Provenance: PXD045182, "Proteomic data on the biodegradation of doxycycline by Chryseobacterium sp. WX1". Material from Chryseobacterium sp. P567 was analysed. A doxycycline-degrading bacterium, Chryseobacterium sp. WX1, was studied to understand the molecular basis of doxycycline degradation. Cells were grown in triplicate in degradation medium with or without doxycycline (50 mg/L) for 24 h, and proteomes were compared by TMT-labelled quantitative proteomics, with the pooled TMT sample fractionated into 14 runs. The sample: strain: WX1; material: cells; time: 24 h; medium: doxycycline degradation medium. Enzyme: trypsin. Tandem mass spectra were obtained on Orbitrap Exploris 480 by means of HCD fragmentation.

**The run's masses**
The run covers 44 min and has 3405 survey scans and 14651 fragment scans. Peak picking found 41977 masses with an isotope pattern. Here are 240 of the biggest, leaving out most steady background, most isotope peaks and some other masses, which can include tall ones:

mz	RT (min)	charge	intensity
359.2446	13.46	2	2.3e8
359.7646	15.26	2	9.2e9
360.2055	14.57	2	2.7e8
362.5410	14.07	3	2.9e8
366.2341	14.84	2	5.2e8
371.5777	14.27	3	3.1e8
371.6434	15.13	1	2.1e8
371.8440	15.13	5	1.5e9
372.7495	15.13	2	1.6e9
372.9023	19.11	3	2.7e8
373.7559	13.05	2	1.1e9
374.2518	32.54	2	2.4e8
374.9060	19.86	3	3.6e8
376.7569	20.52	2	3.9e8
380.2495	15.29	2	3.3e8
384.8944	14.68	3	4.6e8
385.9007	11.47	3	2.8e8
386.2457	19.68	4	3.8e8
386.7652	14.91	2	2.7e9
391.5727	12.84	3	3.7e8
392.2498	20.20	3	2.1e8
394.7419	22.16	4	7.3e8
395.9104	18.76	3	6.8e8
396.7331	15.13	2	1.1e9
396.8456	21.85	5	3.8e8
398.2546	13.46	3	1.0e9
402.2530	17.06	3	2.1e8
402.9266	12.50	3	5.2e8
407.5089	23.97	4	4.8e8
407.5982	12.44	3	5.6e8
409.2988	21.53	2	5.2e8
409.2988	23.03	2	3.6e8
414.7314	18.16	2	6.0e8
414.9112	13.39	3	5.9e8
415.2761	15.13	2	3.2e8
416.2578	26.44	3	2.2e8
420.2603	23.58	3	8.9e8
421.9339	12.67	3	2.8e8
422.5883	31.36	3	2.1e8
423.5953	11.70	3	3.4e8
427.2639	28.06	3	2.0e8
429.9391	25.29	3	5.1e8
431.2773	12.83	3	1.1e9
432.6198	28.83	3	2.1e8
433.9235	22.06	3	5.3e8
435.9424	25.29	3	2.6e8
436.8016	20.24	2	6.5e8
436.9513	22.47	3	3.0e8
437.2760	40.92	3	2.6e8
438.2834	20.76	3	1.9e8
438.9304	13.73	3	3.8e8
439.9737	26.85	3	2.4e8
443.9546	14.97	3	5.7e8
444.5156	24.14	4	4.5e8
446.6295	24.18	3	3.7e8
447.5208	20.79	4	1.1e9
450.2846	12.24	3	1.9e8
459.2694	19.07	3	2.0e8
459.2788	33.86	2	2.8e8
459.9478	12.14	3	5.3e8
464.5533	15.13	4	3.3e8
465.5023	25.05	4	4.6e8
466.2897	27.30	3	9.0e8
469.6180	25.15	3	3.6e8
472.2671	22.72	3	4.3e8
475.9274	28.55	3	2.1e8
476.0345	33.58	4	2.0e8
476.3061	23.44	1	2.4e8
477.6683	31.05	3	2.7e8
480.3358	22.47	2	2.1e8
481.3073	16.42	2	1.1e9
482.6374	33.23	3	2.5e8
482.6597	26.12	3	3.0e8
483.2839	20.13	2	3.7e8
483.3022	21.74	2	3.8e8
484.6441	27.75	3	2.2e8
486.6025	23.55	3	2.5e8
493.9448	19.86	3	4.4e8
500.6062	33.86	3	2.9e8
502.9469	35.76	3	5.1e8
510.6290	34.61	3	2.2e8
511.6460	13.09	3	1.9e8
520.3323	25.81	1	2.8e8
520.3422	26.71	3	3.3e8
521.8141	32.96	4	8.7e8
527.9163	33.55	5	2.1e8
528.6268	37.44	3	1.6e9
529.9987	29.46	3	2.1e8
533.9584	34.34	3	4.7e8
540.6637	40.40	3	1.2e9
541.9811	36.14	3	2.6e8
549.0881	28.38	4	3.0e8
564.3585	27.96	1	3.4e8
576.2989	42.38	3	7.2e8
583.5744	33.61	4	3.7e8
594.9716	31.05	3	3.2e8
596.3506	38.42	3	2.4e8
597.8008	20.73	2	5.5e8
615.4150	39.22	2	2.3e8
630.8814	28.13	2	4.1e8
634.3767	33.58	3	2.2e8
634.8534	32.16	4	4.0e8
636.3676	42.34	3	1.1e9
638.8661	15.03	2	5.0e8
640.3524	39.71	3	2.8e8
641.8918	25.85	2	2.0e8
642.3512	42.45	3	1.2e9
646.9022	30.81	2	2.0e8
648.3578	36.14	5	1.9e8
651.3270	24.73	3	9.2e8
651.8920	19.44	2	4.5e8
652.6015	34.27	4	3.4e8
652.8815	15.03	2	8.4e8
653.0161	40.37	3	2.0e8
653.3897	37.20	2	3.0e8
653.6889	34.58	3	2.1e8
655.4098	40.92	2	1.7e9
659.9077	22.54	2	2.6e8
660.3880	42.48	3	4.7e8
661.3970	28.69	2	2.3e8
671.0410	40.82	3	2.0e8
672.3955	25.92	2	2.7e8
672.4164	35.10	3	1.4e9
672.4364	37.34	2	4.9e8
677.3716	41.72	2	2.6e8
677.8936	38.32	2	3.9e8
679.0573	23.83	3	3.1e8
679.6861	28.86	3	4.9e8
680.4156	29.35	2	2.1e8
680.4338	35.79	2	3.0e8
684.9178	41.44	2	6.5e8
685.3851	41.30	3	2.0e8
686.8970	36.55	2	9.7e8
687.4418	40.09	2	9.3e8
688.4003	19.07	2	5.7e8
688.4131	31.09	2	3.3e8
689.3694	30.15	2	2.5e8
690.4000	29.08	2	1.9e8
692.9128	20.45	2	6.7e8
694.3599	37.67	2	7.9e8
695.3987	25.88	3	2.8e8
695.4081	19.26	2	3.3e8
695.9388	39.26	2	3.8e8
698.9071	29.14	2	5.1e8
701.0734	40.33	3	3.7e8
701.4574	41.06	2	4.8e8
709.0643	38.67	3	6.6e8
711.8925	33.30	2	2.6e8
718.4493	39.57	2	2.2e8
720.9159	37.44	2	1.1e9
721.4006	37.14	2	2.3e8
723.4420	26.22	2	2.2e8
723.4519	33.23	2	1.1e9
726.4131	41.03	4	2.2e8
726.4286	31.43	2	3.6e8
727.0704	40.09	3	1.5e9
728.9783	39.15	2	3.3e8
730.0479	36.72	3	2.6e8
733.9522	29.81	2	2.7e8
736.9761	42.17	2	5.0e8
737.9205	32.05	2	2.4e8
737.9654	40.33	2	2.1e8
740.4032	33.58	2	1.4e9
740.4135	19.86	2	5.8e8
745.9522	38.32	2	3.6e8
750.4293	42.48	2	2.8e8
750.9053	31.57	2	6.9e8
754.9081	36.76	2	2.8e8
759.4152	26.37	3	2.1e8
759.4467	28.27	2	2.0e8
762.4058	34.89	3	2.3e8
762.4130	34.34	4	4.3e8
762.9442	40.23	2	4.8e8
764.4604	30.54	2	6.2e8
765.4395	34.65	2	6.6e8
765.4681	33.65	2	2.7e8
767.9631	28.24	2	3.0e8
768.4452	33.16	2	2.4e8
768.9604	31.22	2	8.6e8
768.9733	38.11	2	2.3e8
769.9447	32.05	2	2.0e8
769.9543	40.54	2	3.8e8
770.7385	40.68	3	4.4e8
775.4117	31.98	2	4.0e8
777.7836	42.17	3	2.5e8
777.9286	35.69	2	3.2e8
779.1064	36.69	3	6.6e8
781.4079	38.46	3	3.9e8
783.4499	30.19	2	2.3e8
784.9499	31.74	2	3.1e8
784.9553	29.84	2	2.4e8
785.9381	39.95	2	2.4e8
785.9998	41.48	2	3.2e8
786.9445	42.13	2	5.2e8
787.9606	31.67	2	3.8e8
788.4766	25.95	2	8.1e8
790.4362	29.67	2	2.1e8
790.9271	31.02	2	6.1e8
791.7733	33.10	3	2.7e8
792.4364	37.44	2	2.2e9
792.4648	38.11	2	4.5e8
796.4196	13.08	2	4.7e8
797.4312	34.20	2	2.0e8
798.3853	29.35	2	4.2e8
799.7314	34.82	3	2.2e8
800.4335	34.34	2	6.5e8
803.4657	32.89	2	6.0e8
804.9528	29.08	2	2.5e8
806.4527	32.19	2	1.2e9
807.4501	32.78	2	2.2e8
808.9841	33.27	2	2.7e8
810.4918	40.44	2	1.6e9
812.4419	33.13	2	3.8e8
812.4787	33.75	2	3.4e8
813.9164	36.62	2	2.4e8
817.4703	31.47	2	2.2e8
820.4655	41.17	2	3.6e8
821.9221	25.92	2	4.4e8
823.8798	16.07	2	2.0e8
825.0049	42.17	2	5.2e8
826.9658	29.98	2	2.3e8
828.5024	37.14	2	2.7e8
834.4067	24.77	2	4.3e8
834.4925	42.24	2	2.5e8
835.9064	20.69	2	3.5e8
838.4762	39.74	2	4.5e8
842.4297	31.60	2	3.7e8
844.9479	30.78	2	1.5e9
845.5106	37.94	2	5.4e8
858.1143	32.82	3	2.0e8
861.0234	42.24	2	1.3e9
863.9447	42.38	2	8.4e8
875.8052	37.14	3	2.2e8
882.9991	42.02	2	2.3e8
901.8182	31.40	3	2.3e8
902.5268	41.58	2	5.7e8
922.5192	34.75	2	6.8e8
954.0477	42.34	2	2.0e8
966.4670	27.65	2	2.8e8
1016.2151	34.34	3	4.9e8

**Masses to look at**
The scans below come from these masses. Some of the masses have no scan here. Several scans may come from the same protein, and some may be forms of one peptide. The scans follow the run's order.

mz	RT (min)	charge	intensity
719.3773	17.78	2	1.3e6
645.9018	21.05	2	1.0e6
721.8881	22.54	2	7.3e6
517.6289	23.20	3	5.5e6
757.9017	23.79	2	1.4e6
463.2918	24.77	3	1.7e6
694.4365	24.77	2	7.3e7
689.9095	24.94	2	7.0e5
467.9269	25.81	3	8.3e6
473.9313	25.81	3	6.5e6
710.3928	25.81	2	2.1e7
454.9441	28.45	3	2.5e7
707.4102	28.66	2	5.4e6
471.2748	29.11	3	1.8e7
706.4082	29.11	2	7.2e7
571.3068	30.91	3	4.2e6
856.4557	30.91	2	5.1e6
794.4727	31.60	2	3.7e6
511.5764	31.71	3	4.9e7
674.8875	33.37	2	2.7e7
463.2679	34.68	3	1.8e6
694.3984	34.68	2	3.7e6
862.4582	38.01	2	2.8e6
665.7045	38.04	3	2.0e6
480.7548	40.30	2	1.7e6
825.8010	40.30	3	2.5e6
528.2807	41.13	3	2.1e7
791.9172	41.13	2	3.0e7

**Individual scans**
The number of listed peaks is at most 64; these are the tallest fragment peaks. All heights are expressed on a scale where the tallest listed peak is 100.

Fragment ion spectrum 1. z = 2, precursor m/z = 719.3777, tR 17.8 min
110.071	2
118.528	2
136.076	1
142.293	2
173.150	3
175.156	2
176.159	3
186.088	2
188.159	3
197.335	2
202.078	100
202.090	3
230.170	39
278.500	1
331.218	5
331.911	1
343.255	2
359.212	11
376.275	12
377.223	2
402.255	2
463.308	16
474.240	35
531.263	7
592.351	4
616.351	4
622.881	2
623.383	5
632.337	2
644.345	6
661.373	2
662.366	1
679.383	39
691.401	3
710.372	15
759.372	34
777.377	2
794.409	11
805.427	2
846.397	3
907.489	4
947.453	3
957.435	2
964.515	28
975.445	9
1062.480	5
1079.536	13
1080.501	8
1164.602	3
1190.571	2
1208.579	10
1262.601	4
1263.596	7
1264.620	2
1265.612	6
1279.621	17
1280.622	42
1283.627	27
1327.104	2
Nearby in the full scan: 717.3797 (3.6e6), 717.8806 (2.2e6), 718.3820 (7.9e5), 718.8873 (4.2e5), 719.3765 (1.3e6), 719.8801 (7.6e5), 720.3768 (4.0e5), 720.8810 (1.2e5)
Candidate: [TMT6plex]-EDGLDSESK[TMT6plex], very strong
Assignments:
376.275 y1 +K[TMT6plex]
463.308 y2 +S
592.351 y3 +E
679.383 y4 +S
794.409 y5 +D
907.489 y6 +L
964.515 y7 +G
1079.536 y8 +D
359.212 b1 +[TMT6plex]-E
474.240 b2 +D
531.263 b3 +G
644.345 b4 +L
759.372 b5 +D
846.397 b6 +S
975.445 b7 +E
1062.480 b8 +S
661.373 y4-H2O
777.377 y5-NH3
957.435 b7-H2O
331.218 a1
616.351 a4
947.453 a7
710.372 prec-H2O^2+
230.170 intact tag

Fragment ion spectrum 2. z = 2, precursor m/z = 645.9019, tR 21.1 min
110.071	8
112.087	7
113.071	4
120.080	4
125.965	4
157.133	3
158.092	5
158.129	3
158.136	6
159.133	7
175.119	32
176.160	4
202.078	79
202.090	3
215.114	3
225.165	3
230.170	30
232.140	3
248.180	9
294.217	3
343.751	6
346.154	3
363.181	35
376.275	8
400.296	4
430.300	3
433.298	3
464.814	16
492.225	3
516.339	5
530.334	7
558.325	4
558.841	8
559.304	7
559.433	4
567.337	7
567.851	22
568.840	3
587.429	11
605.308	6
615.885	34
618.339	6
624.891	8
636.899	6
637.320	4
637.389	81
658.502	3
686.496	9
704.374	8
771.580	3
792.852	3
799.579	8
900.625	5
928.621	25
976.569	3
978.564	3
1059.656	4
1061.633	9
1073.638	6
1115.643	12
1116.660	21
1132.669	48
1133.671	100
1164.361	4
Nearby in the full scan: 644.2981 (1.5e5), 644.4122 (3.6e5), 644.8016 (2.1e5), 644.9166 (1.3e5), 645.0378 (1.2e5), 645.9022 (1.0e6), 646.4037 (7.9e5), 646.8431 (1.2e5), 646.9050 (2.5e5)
Candidate: [TMT6plex]-K[TMT6plex]VIEMGR, very strong
Assignments:
175.119 y1 +R
232.140 y2 +G
363.181 y3 +M
492.225 y4 +E
605.308 y5 +I
704.374 y6 +V
587.429 b1 +[TMT6plex]-K[TMT6plex]
686.496 b2 +V
799.579 b3 +I
928.621 b4 +E
464.814 b4^2+
1059.656 b5 +M
530.334 b5^2+
558.841 b6^2+ +G
158.092 y1-NH3
215.114 y2-NH3
346.154 y3-NH3
559.433 a1
658.502 a2
771.580 a3
900.625 a4
636.899 prec-H2O^2+
637.389 prec-NH3^2+
112.087 Imm-R-NH3
230.170 intact tag

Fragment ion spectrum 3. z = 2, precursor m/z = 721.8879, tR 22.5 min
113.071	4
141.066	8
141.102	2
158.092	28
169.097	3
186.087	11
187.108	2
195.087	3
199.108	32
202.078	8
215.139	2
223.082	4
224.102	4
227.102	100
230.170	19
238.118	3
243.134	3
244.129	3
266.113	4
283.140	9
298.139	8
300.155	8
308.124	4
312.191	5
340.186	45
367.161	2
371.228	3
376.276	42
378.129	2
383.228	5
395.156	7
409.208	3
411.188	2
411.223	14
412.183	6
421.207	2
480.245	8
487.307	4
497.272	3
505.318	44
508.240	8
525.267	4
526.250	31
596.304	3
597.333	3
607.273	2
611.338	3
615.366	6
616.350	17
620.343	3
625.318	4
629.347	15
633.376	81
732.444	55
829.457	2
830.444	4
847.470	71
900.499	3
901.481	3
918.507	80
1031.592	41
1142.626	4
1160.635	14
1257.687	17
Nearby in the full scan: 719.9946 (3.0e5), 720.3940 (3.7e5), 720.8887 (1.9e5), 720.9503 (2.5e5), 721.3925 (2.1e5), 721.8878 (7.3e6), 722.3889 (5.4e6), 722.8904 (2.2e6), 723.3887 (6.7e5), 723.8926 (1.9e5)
Candidate: NAPELADVQEK[TMT6plex], very strong
Assignments:
376.276 y1 +K[TMT6plex]
505.318 y2 +E
633.376 y3 +Q
732.444 y4 +V
847.470 y5 +D
918.507 y6 +A
1031.592 y7 +L
1160.635 y8 +E
1257.687 y9 +P
629.347 y9^2+
186.087 b2 +NA
283.140 b3 +P
412.183 b4 +E
525.267 b5 +L
596.304 b6 +A
487.307 y2-H2O
615.366 y3-H2O
616.350 y3-NH3
829.457 y5-H2O
830.444 y5-NH3
900.499 y6-H2O
901.481 y6-NH3
1142.626 y8-H2O
620.343 y9-H2O^2+
266.113 b3-NH3
395.156 b4-NH3
508.240 b5-NH3
158.092 a2
497.272 a5
141.102 int AP-CO
169.097 int AP
199.108 int PE-CO
215.139 int EL-CO
227.102 int PE
243.134 int EL
298.139 int APE
300.155 int LAD
340.186 int PEL
411.223 int APEL
526.250 int PELAD
625.318 int PELADV
230.170 intact tag

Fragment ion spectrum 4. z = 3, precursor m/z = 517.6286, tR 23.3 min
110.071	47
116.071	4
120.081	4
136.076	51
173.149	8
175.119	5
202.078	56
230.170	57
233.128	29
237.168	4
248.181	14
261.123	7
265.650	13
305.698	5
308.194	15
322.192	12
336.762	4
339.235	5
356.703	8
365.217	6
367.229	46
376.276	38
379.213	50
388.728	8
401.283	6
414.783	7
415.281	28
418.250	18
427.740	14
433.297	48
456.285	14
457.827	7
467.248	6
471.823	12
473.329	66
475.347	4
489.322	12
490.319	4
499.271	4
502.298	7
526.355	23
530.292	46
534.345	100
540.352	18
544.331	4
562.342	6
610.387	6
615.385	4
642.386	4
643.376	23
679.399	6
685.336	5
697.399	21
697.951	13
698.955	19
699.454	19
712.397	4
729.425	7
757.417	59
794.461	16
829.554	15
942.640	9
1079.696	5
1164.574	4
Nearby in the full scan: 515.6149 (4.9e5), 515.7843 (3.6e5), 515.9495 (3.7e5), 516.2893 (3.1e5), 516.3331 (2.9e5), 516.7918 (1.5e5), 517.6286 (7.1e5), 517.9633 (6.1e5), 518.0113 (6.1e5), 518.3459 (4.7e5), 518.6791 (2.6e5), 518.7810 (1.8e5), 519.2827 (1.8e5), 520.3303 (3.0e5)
Candidate: [TMT6plex]-HYLNPYTGK[TMT6plex], very strong
Assignments:
376.276 y1 +K[TMT6plex]
433.297 y2 +G
534.345 y3 +T
794.461 y5 +PY
367.229 b1 +[TMT6plex]-H
530.292 b2 +Y
265.650 b2^2+
643.376 b3 +L
322.192 b3^2+
757.417 b4 +N
379.213 b4^2+
427.740 b5^2+ +P
679.399 y4-H2O
388.728 y5-H2O^2+
339.235 a1
502.298 a2
615.385 a3
729.425 a4
233.128 int PY-CO
261.123 int PY
110.071 Imm-H
136.076 Imm-Y
230.170 intact tag

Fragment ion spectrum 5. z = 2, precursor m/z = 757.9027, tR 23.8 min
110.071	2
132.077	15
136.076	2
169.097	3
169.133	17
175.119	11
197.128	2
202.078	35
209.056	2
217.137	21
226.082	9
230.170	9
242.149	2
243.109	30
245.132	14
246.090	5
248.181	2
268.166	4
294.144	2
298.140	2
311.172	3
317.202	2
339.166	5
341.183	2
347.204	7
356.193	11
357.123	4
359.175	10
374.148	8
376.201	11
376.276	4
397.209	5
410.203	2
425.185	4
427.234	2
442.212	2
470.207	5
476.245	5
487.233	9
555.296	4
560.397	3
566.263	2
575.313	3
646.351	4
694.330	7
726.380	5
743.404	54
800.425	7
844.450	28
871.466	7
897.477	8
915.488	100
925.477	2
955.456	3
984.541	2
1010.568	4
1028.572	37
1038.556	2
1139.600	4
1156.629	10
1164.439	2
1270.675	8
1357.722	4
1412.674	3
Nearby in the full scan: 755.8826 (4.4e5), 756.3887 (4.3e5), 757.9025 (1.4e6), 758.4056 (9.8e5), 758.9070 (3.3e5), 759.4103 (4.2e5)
Candidate: LMNQIATPAVETAR, very strong
Assignments:
175.119 y1 +R
347.204 y3 +TA
476.245 y4 +E
575.313 y5 +V
646.351 y6 +A
743.404 y7 +P
844.450 y8 +T
915.488 y9 +A
1028.572 y10 +I
1156.629 y11 +Q
1270.675 y12 +N
245.132 b2 +LM
359.175 b3 +N
487.233 b4 +Q
726.380 y7-NH3
897.477 y9-H2O
1010.568 y10-H2O
1139.600 y11-NH3
470.207 b4-NH3
217.137 a2
169.097 int PA
242.149 int QI
243.109 int NQ
246.090 int MN
268.166 int PAV
341.183 int ATPA
356.193 int NQI
374.148 int MNQ
397.209 int PAVE

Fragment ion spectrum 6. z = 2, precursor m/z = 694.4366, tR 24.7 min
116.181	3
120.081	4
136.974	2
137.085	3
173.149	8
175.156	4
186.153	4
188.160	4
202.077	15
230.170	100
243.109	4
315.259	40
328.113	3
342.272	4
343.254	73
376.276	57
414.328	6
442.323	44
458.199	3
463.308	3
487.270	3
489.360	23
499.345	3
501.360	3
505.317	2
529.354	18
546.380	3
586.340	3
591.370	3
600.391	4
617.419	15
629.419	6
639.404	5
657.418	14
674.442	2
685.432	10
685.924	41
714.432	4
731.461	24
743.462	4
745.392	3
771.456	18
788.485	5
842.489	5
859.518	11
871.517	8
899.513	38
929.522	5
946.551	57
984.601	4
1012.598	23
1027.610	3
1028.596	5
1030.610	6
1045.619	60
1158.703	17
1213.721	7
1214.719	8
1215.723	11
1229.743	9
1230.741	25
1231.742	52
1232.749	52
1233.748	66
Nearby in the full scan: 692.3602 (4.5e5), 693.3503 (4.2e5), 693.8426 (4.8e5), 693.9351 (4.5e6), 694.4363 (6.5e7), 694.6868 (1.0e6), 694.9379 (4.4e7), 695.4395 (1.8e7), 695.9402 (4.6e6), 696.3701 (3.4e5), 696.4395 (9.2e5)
Candidate: [TMT6plex]-IVSQNQIK[TMT6plex], very strong
Assignments:
376.276 y1 +K[TMT6plex]
489.360 y2 +I
617.419 y3 +Q
731.461 y4 +N
859.518 y5 +Q
946.551 y6 +S
1045.619 y7 +V
343.254 b1 +[TMT6plex]-I
442.323 b2 +V
529.354 b3 +S
657.418 b4 +Q
771.456 b5 +N
899.513 b6 +Q
1012.598 b7 +I
600.391 y3-NH3
714.432 y4-NH3
842.489 y5-NH3
929.522 y6-NH3
1027.610 y7-H2O
1028.596 y7-NH3
639.404 b4-H2O
315.259 a1
414.328 a2
501.360 a3
629.419 a4
743.462 a5
871.517 a6
984.601 a7
685.432 prec-H2O^2+
685.924 prec-NH3^2+
243.109 int QN
458.199 int SQNQ
230.170 intact tag

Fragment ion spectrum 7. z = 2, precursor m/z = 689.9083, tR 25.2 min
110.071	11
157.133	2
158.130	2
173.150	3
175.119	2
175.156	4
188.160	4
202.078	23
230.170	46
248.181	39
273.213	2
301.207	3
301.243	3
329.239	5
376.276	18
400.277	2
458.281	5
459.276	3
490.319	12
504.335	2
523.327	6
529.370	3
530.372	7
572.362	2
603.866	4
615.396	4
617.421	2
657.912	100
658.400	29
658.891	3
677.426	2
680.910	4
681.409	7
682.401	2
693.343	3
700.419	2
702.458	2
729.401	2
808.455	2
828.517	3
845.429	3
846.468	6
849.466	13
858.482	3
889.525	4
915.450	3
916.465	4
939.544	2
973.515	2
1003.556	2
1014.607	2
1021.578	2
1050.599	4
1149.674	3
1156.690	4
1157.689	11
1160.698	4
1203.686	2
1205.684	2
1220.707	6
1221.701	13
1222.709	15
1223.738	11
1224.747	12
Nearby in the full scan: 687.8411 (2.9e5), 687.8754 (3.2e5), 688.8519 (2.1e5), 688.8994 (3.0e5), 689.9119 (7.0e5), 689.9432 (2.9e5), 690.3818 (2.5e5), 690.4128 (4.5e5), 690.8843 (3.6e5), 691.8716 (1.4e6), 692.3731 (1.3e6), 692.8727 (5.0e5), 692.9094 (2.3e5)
Candidate: [TMT6plex]-ASAIQGVM[Oxidation]K[TMT6plex], strong
Assignments:
376.276 y1 +K[TMT6plex]
301.207 b1 +[TMT6plex]-A
459.276 b3 +SA
572.362 b4 +I
700.419 b5 +Q
939.544 b8-CH4SO
273.213 a1
657.912 prec-CH4SO^2+
680.910 prec-H2O^2+
230.170 intact tag
681.409 prec-H2O^2+ 13C

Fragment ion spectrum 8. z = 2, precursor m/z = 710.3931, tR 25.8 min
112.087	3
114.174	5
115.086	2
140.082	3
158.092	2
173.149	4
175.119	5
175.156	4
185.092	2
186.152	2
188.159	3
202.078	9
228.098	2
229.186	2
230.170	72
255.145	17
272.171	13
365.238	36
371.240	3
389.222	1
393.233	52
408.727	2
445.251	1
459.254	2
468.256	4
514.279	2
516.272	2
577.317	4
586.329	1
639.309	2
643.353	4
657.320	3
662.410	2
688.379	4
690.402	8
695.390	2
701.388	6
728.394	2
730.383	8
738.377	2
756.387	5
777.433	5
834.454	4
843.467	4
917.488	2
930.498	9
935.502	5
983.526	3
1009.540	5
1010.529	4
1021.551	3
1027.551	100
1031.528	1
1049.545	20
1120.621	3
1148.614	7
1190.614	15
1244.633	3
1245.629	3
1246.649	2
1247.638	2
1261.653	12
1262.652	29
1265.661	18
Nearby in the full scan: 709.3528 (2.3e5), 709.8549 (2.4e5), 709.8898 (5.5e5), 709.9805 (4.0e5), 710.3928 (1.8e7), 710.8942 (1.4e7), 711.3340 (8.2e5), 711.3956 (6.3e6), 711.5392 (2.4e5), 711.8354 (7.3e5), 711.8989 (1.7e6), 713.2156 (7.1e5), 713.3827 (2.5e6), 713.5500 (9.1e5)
Candidate: [TMT6plex]-YPSLSGTNVPR, very strong
Assignments:
175.119 y1 +R
272.171 y2 +P
371.240 y3 +V
586.329 y5 +TN
643.353 y6 +G
730.383 y7 +S
843.467 y8 +L
930.498 y9 +S
1027.551 y10 +P
514.279 y10^2+
393.233 b1 +[TMT6plex]-Y
577.317 b3 +PS
690.402 b4 +L
777.433 b5 +S
834.454 b6 +G
935.502 b7 +T
1049.545 b8 +N
1148.614 b9 +V
158.092 y1-NH3
255.145 y2-NH3
468.256 y4-NH3
1009.540 y10-H2O
1010.529 y10-NH3
917.488 b7-H2O
1031.528 b8-H2O
365.238 a1
662.410 a4
1021.551 a8
1120.621 a9
701.388 prec-H2O^2+
185.092 int PS
112.087 Imm-R-NH3
230.170 intact tag

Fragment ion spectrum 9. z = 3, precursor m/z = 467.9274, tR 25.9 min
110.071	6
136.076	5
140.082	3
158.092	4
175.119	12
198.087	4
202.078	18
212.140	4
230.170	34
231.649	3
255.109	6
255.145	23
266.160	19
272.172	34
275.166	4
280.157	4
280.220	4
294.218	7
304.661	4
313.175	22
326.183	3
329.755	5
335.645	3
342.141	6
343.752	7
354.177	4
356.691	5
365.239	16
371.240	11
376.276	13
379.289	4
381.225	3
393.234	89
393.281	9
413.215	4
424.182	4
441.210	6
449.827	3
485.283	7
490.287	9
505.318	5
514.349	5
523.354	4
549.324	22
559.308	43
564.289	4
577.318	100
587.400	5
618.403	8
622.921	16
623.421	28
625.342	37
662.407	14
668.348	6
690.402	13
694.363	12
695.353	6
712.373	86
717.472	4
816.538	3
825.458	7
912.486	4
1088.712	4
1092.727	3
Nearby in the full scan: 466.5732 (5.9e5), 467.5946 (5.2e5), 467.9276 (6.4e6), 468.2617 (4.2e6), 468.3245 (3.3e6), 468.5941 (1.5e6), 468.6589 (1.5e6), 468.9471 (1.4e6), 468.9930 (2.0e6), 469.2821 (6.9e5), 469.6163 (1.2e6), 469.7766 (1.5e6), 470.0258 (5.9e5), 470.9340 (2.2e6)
Compared with scan 8, this peptide measures about 18.01 Da lighter. Recurring here: that scan's b1, b3, b4, y1, y2 and y3. Moved by the same mass: scan 8's y6 to 625.342, y7 to 712.373, y8 to 825.458, y9 to 912.486.
Candidate: [TMT6plex]-YPSLSGT[Dehydrated]NVPR, strong
Assignments:
175.119 y1 +R
272.172 y2 +P
371.240 y3 +V
485.283 y4 +N
625.342 y6 +GT[Dehydrated]
313.175 y6^2+
712.373 y7 +S
356.691 y7^2+
825.458 y8 +L
912.486 y9 +S
393.234 b1 +[TMT6plex]-Y
490.287 b2 +P
577.318 b3 +S
690.402 b4 +L
158.092 y1-NH3
255.145 y2-NH3
304.661 y6-NH3^2+
694.363 y7-H2O
695.353 y7-NH3
559.308 b3-H2O
365.239 a1
549.324 a3
662.407 a4
198.087 int T[Dehydrated]N
255.109 int GT[Dehydrated]N
342.141 int SGT[Dehydrated]N
354.177 int GT[Dehydrated]NV
136.076 Imm-Y
230.170 intact tag

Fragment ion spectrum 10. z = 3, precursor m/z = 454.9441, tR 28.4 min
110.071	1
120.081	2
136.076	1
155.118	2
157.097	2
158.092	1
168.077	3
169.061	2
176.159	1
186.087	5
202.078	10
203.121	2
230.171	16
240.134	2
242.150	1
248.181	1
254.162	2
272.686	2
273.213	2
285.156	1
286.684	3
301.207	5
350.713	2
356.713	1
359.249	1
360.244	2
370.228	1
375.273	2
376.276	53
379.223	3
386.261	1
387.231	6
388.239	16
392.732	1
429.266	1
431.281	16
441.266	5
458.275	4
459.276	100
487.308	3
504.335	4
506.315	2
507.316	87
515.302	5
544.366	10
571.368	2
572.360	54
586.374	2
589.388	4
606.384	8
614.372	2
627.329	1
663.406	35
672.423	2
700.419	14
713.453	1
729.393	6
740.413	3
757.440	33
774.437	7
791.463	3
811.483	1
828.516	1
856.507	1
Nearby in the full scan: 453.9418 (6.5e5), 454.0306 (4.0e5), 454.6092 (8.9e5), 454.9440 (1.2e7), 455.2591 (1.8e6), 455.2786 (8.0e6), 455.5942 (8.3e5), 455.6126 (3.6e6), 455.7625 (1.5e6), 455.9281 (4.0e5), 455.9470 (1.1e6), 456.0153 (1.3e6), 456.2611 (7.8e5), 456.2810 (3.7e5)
Relative to scan 7, this peptide measures about 15.99 Da lighter. The peaks in common include scan 7's b1, b3, b4, b5 and y1.
Candidate: [TMT6plex]-ASAIQGVMK[TMT6plex], very strong
Assignments:
376.276 y1 +K[TMT6plex]
507.316 y2 +M
254.162 y2^2+
606.384 y3 +V
663.406 y4 +G
791.463 y5 +Q
301.207 b1 +[TMT6plex]-A
388.239 b2 +S
459.276 b3 +A
572.360 b4 +I
700.419 b5 +Q
757.440 b6 +G
856.507 b7 +V
359.249 y1-NH3
774.437 y5-NH3
370.228 b2-H2O
441.266 b3-H2O
740.413 b6-NH3
273.213 a1
360.244 a2
431.281 a3
544.366 a4
672.423 a5
828.516 a7
157.097 int GV
158.092 int QG-CO
186.087 int QG
242.150 int IQ
285.156 int QGV
230.171 intact tag

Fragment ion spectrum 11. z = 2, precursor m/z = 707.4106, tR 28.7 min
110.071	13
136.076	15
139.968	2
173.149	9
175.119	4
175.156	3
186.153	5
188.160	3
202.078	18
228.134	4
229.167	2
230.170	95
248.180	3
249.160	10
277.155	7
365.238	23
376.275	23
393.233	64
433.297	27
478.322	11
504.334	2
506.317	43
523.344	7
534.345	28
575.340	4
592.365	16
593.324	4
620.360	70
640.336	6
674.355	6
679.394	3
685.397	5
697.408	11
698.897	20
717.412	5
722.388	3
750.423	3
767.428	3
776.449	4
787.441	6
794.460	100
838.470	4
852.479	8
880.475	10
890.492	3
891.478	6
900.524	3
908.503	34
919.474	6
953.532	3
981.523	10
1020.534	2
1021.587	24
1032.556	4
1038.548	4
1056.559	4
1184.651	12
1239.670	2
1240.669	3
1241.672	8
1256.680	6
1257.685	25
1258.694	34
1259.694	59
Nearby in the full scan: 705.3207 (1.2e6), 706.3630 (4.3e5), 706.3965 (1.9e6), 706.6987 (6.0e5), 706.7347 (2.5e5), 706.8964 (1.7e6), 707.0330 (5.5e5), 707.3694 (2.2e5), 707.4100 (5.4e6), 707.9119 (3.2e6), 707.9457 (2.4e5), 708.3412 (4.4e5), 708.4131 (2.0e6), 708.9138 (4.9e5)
Compared with scan 4, the neutral mass is about 137.06 Da lighter. The peaks in common include scan 4's y1, y2, y3 and y5. Shifted by that mass: scan 4's b2 to 393.233 (b1 here), b3 to 506.317 (b2 here), b4 to 620.360 (b3 here).
Candidate: [TMT6plex]-YLNPYTGK[TMT6plex], very strong
Assignments:
376.275 y1 +K[TMT6plex]
433.297 y2 +G
534.345 y3 +T
697.408 y4 +Y
794.460 y5 +P
908.503 y6 +N
1021.587 y7 +L
393.233 b1 +[TMT6plex]-Y
506.317 b2 +L
620.360 b3 +N
717.412 b4 +P
880.475 b5 +Y
981.523 b6 +T
1038.548 b7 +G
679.394 y4-H2O
776.449 y5-H2O
890.492 y6-H2O
891.478 y6-NH3
1020.534 b7-H2O
365.238 a1
478.322 a2
592.365 a3
852.479 a5
953.532 a6
698.897 prec-NH3^2+
228.134 int LN
136.076 Imm-Y
230.170 intact tag

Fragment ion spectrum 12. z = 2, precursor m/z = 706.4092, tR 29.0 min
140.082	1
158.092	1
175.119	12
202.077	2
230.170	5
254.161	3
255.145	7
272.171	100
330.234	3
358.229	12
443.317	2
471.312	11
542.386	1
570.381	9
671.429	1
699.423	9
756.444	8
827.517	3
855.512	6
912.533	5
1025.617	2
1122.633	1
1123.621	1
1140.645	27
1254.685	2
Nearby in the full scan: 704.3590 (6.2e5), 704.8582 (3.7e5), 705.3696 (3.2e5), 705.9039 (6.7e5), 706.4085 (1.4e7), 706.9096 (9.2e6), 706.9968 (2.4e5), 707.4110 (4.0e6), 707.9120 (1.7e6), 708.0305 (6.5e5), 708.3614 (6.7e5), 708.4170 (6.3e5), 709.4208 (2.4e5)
Candidate: [TMT6plex]-QIVEGVGLDPR, very strong
Assignments:
175.119 y1 +R
272.171 y2 +P
358.229 b1 +[TMT6plex]-Q
471.312 b2 +I
570.381 b3 +V
699.423 b4 +E
756.444 b5 +G
855.512 b6 +V
912.533 b7 +G
1025.617 b8 +L
1140.645 b9 +D
158.092 y1-NH3
254.161 y2-H2O
255.145 y2-NH3
1122.633 b9-H2O
1123.621 b9-NH3
330.234 a1
443.317 a2
542.386 a3
671.429 a4
827.517 a6
230.170 intact tag

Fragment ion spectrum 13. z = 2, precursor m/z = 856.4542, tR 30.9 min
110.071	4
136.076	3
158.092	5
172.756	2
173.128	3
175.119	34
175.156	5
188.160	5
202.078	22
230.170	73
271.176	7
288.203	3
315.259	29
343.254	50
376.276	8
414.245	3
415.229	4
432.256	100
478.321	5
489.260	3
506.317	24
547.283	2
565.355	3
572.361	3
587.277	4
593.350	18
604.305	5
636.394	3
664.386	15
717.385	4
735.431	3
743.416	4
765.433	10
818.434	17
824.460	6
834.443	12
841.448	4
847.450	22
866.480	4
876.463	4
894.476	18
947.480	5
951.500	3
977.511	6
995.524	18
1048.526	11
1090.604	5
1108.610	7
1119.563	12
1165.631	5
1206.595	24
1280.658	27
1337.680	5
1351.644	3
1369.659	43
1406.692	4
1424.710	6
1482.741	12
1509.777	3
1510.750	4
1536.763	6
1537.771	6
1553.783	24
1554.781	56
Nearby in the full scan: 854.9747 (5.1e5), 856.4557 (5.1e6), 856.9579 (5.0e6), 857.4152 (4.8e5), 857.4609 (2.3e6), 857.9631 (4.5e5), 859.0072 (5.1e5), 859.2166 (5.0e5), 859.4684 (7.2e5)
Candidate: [TMT6plex]-LYSATETLGDGSIR, very strong
Assignments:
175.119 y1 +R
288.203 y2 +I
432.256 y4 +GS
547.283 y5 +D
604.305 y6 +G
717.385 y7 +L
818.434 y8 +T
947.480 y9 +E
1048.526 y10 +T
1119.563 y11 +A
1206.595 y12 +S
1369.659 y13 +Y
343.254 b1 +[TMT6plex]-L
506.317 b2 +Y
593.350 b3 +S
664.386 b4 +A
765.433 b5 +T
894.476 b6 +E
995.524 b7 +T
1108.610 b8 +L
1165.631 b9 +G
1280.658 b10 +D
1337.680 b11 +G
1424.710 b12 +S
158.092 y1-NH3
271.176 y2-NH3
414.245 y4-H2O
415.229 y4-NH3
587.277 y6-NH3
1351.644 y13-H2O
876.463 b6-H2O
977.511 b7-H2O
1090.604 b8-H2O
1406.692 b12-H2O
315.259 a1
478.321 a2
565.355 a3
636.394 a4
866.480 a6
847.450 prec-H2O^2+
136.076 Imm-Y
230.170 intact tag

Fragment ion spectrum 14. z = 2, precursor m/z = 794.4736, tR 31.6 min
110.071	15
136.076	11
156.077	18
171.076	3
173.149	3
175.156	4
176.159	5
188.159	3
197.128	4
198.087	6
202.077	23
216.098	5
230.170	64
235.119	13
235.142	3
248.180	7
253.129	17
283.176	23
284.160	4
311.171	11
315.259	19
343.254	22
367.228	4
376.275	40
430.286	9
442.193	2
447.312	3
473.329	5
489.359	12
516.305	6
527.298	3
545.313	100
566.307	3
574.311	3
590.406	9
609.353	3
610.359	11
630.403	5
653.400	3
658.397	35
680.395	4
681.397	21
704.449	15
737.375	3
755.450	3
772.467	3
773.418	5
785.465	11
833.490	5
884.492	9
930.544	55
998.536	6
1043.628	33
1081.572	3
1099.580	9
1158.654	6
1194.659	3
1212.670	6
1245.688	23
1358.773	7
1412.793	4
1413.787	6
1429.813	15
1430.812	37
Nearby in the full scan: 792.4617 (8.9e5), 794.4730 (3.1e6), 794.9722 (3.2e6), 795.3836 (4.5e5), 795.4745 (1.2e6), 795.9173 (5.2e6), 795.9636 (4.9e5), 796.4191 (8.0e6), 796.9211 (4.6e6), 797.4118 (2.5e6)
Candidate: [TMT6plex]-ISDLPENTIK[TMT6plex], very strong
Assignments:
376.275 y1 +K[TMT6plex]
489.359 y2 +I
590.406 y3 +T
704.449 y4 +N
833.490 y5 +E
930.544 y6 +P
1043.628 y7 +L
1158.654 y8 +D
1245.688 y9 +S
343.254 b1 +[TMT6plex]-I
430.286 b2 +S
545.313 b3 +D
658.397 b4 +L
755.450 b5 +P
884.492 b6 +E
998.536 b7 +N
1099.580 b8 +T
1212.670 b9 +I
527.298 b3-H2O
1081.572 b8-H2O
1194.659 b9-H2O
315.259 a1
630.403 a4
785.465 prec-H2O^2+
198.087 int NT-H2O
216.098 int NT
442.193 int PENT
230.170 intact tag

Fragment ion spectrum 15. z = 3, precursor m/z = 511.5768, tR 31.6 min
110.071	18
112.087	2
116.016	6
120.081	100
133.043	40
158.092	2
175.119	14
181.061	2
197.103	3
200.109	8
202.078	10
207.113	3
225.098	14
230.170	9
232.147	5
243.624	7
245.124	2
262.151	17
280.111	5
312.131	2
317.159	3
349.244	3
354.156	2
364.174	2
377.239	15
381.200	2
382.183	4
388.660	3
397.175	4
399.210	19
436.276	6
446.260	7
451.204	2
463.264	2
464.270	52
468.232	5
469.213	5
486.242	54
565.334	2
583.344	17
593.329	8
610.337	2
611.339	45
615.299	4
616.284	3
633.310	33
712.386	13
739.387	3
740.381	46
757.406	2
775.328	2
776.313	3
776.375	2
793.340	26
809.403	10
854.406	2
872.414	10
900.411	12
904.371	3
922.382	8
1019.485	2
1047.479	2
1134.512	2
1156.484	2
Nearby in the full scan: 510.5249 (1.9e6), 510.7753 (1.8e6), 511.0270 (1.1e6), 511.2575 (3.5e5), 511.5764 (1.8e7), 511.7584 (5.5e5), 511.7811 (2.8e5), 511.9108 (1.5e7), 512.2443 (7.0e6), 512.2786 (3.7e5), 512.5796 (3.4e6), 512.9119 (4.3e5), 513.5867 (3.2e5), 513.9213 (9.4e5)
Candidate: [TMT6plex]-FSFEC[Carbamidomethyl]FSHSR, very strong
Assignments:
175.119 y1 +R
262.151 y2 +S
399.210 y3 +H
200.109 y3^2+
486.242 y4 +S
243.624 y4^2+
633.310 y5 +F
317.159 y5^2+
793.340 y6 +C[Carbamidomethyl]
397.175 y6^2+
922.382 y7 +E
1156.484 y9 +SF
377.239 b1 +[TMT6plex]-F
464.270 b2 +S
611.339 b3 +F
740.381 b4 +E
900.411 b5 +C[Carbamidomethyl]
1047.479 b6 +F
1134.512 b7 +S
158.092 y1-NH3
245.124 y2-NH3
381.200 y3-H2O
382.183 y3-NH3
468.232 y4-H2O
469.213 y4-NH3
615.299 y5-H2O
616.284 y5-NH3
775.328 y6-H2O
776.313 y6-NH3
388.660 y6-NH3^2+
904.371 y7-H2O
446.260 b2-H2O
593.329 b3-H2O
349.244 a1
436.276 a2
583.344 a3
712.386 a4
872.414 a5
1019.485 a6
197.103 int SH-CO
225.098 int SH
312.131 int SHS
110.071 Imm-H
112.087 Imm-R-NH3
120.081 Imm-F
133.043 Imm-C(cam)
230.170 intact tag

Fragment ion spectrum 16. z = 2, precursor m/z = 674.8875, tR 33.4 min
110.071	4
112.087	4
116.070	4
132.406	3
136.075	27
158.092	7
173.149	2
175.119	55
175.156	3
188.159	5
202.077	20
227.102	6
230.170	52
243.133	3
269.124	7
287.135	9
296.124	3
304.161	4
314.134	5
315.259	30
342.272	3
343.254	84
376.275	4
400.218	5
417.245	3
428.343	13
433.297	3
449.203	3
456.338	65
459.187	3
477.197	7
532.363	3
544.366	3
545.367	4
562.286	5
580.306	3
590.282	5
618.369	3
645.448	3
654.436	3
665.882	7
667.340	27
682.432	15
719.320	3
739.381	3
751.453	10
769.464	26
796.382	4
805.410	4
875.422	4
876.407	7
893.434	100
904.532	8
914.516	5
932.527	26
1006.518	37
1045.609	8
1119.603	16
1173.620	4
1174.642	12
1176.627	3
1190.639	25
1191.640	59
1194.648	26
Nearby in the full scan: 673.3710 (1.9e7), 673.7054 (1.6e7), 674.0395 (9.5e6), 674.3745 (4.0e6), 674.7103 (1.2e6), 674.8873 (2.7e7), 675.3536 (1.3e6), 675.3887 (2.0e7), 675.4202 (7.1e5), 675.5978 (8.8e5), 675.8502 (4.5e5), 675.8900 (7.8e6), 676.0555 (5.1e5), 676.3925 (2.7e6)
Candidate: [TMT6plex]-LIPESYIER, very strong
Assignments:
175.119 y1 +R
304.161 y2 +E
417.245 y3 +I
580.306 y4 +Y
667.340 y5 +S
796.382 y6 +E
893.434 y7 +P
1006.518 y8 +I
343.254 b1 +[TMT6plex]-L
456.338 b2 +I
682.432 b4 +PE
769.464 b5 +S
932.527 b6 +Y
1045.609 b7 +I
158.092 y1-NH3
287.135 y2-NH3
400.218 y3-NH3
875.422 y7-H2O
876.407 y7-NH3
751.453 b5-H2O
914.516 b6-H2O
315.259 a1
428.343 a2
654.436 a4
904.532 a6
665.882 prec-H2O^2+
227.102 int PE
243.133 int IE
296.124 int PES-H2O
314.134 int PES
477.197 int PESY
590.282 int PESYI
719.320 int PESYIE
112.087 Imm-R-NH3
136.075 Imm-Y
230.170 intact tag

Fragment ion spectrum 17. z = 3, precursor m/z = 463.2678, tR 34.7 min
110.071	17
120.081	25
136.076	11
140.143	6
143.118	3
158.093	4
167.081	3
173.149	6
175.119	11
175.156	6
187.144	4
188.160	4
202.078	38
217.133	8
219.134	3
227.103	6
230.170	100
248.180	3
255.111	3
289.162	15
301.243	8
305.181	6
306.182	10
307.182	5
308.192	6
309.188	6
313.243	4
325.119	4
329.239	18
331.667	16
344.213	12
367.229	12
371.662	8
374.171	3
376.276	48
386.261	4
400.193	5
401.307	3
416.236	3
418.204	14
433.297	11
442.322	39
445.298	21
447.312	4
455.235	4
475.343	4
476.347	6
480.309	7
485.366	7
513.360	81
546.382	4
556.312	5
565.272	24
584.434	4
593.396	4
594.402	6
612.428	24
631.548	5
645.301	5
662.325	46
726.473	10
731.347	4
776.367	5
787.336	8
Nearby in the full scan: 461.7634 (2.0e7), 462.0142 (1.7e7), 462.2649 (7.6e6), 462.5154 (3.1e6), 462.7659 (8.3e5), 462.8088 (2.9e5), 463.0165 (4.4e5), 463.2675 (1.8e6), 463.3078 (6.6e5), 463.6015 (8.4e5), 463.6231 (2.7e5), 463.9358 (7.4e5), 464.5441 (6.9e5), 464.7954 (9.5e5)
Candidate: [TMT6plex]-VIAVNPFENR, very strong
Assignments:
175.119 y1 +R
289.162 y2 +N
418.204 y3 +E
565.272 y4 +F
662.325 y5 +P
331.667 y5^2+
776.367 y6 +N
329.239 b1 +[TMT6plex]-V
442.322 b2 +I
513.360 b3 +A
612.428 b4 +V
726.473 b5 +N
158.093 y1-NH3
400.193 y3-H2O
645.301 y5-NH3
301.243 a1
485.366 a3
584.434 a4
374.171 int PFE
120.081 Imm-F
230.170 intact tag

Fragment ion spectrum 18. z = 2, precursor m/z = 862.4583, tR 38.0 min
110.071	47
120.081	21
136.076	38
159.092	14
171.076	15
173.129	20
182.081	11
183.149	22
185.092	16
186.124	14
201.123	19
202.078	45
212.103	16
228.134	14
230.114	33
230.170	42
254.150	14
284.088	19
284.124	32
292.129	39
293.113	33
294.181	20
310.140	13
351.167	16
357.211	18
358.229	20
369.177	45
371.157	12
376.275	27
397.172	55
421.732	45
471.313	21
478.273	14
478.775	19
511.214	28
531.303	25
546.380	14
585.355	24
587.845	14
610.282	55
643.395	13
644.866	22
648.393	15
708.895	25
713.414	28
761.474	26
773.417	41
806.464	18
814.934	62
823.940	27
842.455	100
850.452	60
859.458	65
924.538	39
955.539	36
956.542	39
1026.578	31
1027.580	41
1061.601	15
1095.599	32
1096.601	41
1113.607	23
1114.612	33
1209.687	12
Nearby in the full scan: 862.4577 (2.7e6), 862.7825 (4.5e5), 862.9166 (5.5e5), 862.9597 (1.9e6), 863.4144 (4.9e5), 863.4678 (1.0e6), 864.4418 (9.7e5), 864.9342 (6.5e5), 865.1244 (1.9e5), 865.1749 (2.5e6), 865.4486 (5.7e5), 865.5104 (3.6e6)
Candidate: [TMT6plex]-QLNQELASLSTQY, weak or [TMT6plex]-QINQELASLSTQY, weak
Assignments for the leading candidate:
182.081 y1 +Y
310.140 y2 +Q
358.229 b1 +[TMT6plex]-Q
471.313 b2 +L
585.355 b3 +N
713.414 b4 +Q
842.455 b5 +E
955.539 b6 +L
1026.578 b7 +A
1113.607 b8 +S
292.129 y2-H2O
293.113 y2-NH3
1095.599 b8-H2O
136.076 Imm-Y
230.170 intact tag
956.542 b6 13C
1096.601 b8-H2O 13C

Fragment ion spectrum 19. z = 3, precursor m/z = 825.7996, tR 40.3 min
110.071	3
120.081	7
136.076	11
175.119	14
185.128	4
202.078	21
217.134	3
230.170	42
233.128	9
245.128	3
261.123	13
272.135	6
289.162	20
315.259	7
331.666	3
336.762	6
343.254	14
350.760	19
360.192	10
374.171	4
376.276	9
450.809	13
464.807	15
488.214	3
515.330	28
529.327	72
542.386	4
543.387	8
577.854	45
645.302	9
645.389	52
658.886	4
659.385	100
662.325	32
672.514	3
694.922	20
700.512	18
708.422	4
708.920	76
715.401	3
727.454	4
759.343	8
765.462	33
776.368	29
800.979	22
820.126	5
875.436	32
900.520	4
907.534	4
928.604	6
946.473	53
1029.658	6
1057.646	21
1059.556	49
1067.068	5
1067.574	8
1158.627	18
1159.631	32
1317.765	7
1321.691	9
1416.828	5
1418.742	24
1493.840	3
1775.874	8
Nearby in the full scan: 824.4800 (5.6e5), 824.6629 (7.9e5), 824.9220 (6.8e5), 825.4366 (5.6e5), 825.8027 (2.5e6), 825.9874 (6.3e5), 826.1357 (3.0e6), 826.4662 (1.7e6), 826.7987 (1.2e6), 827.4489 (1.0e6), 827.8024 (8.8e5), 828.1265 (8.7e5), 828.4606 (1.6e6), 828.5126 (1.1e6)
Against scan 17, this peptide measures about 1087.60 Da heavier. Recurring here: that scan's y1, y2, y5, y5^2+ and y6. Shifted by that mass: scan 17's b1 to 1416.828 (b8 here).
Candidate: [TMT6plex]-IK[TMT6plex]PMEPYVIAVNPFENR, very strong
Assignments:
175.119 y1 +R
289.162 y2 +N
662.325 y5 +PFE
331.666 y5^2+
776.368 y6 +N
875.436 y7 +V
946.473 y8 +A
1059.556 y9 +I
1158.627 y10 +V
1321.691 y11 +Y
1418.742 y12 +P
1775.874 y15 +PME
1067.068 y16^2+ +K[TMT6plex]
343.254 b1 +[TMT6plex]-I
700.512 b2 +K[TMT6plex]
350.760 b2^2+
928.604 b4 +PM
464.807 b4^2+
1057.646 b5 +E
529.327 b5^2+
577.854 b6^2+ +P
1317.765 b7 +Y
659.385 b7^2+
1416.828 b8 +V
708.920 b8^2+
765.462 b9^2+ +I
800.979 b10^2+ +A
907.534 b12^2+ +VN
272.135 y2-NH3
645.302 y5-NH3
759.343 y6-NH3
315.259 a1
672.514 a2
1029.658 a5
820.126 prec-NH3^3+
185.128 int IA
217.134 int PF-CO
233.128 int PY-CO
245.128 int PF
261.123 int PY
360.192 int PYV
374.171 int PFE
488.214 int NPFE
715.401 int K[TMT6plex]PME
120.081 Imm-F
136.076 Imm-Y
230.170 intact tag
1067.574 y16^2+ 13C

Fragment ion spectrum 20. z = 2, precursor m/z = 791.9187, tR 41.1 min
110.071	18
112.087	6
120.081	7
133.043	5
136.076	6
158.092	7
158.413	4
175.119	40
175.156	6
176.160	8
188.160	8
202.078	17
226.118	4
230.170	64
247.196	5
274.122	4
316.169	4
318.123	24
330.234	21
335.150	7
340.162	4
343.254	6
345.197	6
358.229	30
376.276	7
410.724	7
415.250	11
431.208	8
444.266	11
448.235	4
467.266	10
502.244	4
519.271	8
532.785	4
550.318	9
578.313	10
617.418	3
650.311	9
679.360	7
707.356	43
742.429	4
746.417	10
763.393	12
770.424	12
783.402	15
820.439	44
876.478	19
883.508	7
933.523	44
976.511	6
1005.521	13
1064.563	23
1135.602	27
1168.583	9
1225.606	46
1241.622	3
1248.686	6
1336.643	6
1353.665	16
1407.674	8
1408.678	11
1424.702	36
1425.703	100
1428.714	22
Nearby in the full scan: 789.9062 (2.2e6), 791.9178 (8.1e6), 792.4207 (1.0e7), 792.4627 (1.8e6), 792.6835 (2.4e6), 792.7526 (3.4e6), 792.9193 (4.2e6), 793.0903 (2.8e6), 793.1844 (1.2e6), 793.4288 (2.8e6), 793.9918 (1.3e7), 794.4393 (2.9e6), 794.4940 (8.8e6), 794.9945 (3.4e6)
Candidate: [TMT6plex]-QGYEILMALC[Carbamidomethyl]R, very strong
Assignments:
175.119 y1 +R
335.150 y2 +C[Carbamidomethyl]
448.235 y3 +L
519.271 y4 +A
650.311 y5 +M
763.393 y6 +L
876.478 y7 +I
1005.521 y8 +E
1168.583 y9 +Y
1225.606 y10 +G
358.229 b1 +[TMT6plex]-Q
415.250 b2 +G
578.313 b3 +Y
707.356 b4 +E
820.439 b5 +I
933.523 b6 +L
1064.563 b7 +M
1135.602 b8 +A
1248.686 b9 +L
158.092 y1-NH3
318.123 y2-NH3
431.208 y3-NH3
502.244 y4-NH3
330.234 a1
550.318 a3
679.360 a4
783.402 prec-NH3^2+
274.122 int LC[Carbamidomethyl]
316.169 int LMA
112.087 Imm-R-NH3
133.043 Imm-C(cam)
136.076 Imm-Y
230.170 intact tag

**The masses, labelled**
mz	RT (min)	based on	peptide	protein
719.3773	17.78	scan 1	[TMT6plex]-EDGLDSESK[TMT6plex]	M3 family peptidase (A0A411DPH5)
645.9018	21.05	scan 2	[TMT6plex]-K[TMT6plex]VIEMGR	Lysophospholipid acyltransferase family protein (A0A411DJ29)
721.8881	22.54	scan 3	NAPELADVQEK[TMT6plex]	UDP-glucose 6-dehydrogenase (A0A411DQY8)
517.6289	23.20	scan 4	[TMT6plex]-HYLNPYTGK[TMT6plex]	PepSY domain-containing protein (A0A411DKS8)
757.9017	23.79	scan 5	LMNQIATPAVETAR	M3 family peptidase (A0A411DPH5)
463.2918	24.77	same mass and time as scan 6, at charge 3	[TMT6plex]-IVSQNQIK[TMT6plex]	Aldehyde dehydrogenase (A0A411DIY8)
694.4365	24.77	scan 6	[TMT6plex]-IVSQNQIK[TMT6plex]	Aldehyde dehydrogenase (A0A411DIY8)
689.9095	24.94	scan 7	[TMT6plex]-ASAIQGVM[Oxidation]K[TMT6plex]	UDP-glucose 6-dehydrogenase (A0A411DQY8)
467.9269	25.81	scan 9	[TMT6plex]-YPSLSGT[Dehydrated]NVPR	M3 family peptidase (A0A411DPH5)
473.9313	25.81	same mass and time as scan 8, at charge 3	[TMT6plex]-YPSLSGTNVPR	M3 family peptidase (A0A411DPH5)
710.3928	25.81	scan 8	[TMT6plex]-YPSLSGTNVPR	M3 family peptidase (A0A411DPH5)
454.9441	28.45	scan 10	[TMT6plex]-ASAIQGVMK[TMT6plex]	UDP-glucose 6-dehydrogenase (A0A411DQY8)
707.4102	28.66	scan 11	[TMT6plex]-YLNPYTGK[TMT6plex]	PepSY domain-containing protein (A0A411DKS8)
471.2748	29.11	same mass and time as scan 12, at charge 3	[TMT6plex]-QIVEGVGLDPR	UDP-glucose 6-dehydrogenase (A0A411DQY8)
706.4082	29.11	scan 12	[TMT6plex]-QIVEGVGLDPR	UDP-glucose 6-dehydrogenase (A0A411DQY8)
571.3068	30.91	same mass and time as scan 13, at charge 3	[TMT6plex]-LYSATETLGDGSIR	1,2-phenylacetyl-CoA epoxidase subunit A (A0A411DSI6)
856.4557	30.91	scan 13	[TMT6plex]-LYSATETLGDGSIR	1,2-phenylacetyl-CoA epoxidase subunit A (A0A411DSI6)
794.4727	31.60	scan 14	[TMT6plex]-ISDLPENTIK[TMT6plex]	Lysophospholipid acyltransferase family protein (A0A411DJ29)
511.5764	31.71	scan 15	[TMT6plex]-FSFEC[Carbamidomethyl]FSHSR	Aldehyde dehydrogenase (A0A411DIY8)
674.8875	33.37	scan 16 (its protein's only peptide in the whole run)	[TMT6plex]-LIPESYIER	Nucleotidyltransferase (A0A411DME7) (rests on one peptide)
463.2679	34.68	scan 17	[TMT6plex]-VIAVNPFENR	Lysophospholipid acyltransferase family protein (A0A411DJ29)
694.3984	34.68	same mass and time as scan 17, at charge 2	[TMT6plex]-VIAVNPFENR	Lysophospholipid acyltransferase family protein (A0A411DJ29)
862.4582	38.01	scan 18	[TMT6plex]-QLNQELASLSTQY (I or L uncertain)	M3 family peptidase (A0A411DPH5)
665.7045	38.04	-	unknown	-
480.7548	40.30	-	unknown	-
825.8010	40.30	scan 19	[TMT6plex]-IK[TMT6plex]PMEPYVIAVNPFENR	Lysophospholipid acyltransferase family protein (A0A411DJ29)
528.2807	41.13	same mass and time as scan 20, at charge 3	[TMT6plex]-QGYEILMALC[Carbamidomethyl]R	1,2-phenylacetyl-CoA epoxidase subunit A (A0A411DSI6)
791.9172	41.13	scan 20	[TMT6plex]-QGYEILMALC[Carbamidomethyl]R	1,2-phenylacetyl-CoA epoxidase subunit A (A0A411DSI6)

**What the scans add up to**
- Scans 1, 5, 8, 9 and 18: 4 peptides of M3 family peptidase (EU348_13950, A0A411DPH5, Chryseobacterium indologenes). These scans cover residues 157-165, 192-204, 332-345 and 517-527 of its 713 residues.
- Scans 2, 14, 17 and 19: 4 peptides of Lysophospholipid acyltransferase family protein (EU348_03975, A0A411DJ29, Chryseobacterium indologenes). These scans cover residues 119-135, 430-436 and 582-591 of its 613 residues.
- Scans 3, 7, 10 and 12: 3 peptides of UDP-glucose 6-dehydrogenase (EU348_16745, A0A411DQY8, Chryseobacterium indologenes). These scans cover residues 227-237, 315-323 and 368-378 of its 388 residues.
- Scans 4 and 11: 2 peptides of PepSY domain-containing protein (EU348_07115, A0A411DKS8, Chryseobacterium indologenes). These scans cover residues 137-145 of its 424 residues.
- Scans 6 and 15: 2 peptides of Aldehyde dehydrogenase (EU348_03495, A0A411DIY8, Chryseobacterium indologenes). These scans cover residues 290-297 and 424-433 of its 439 residues.
- Scans 13 and 20: 2 peptides of 1,2-phenylacetyl-CoA epoxidase subunit A (EU348_20025, A0A411DSI6, Chryseobacterium indologenes). These scans cover residues 78-91 and 165-175 of its 312 residues.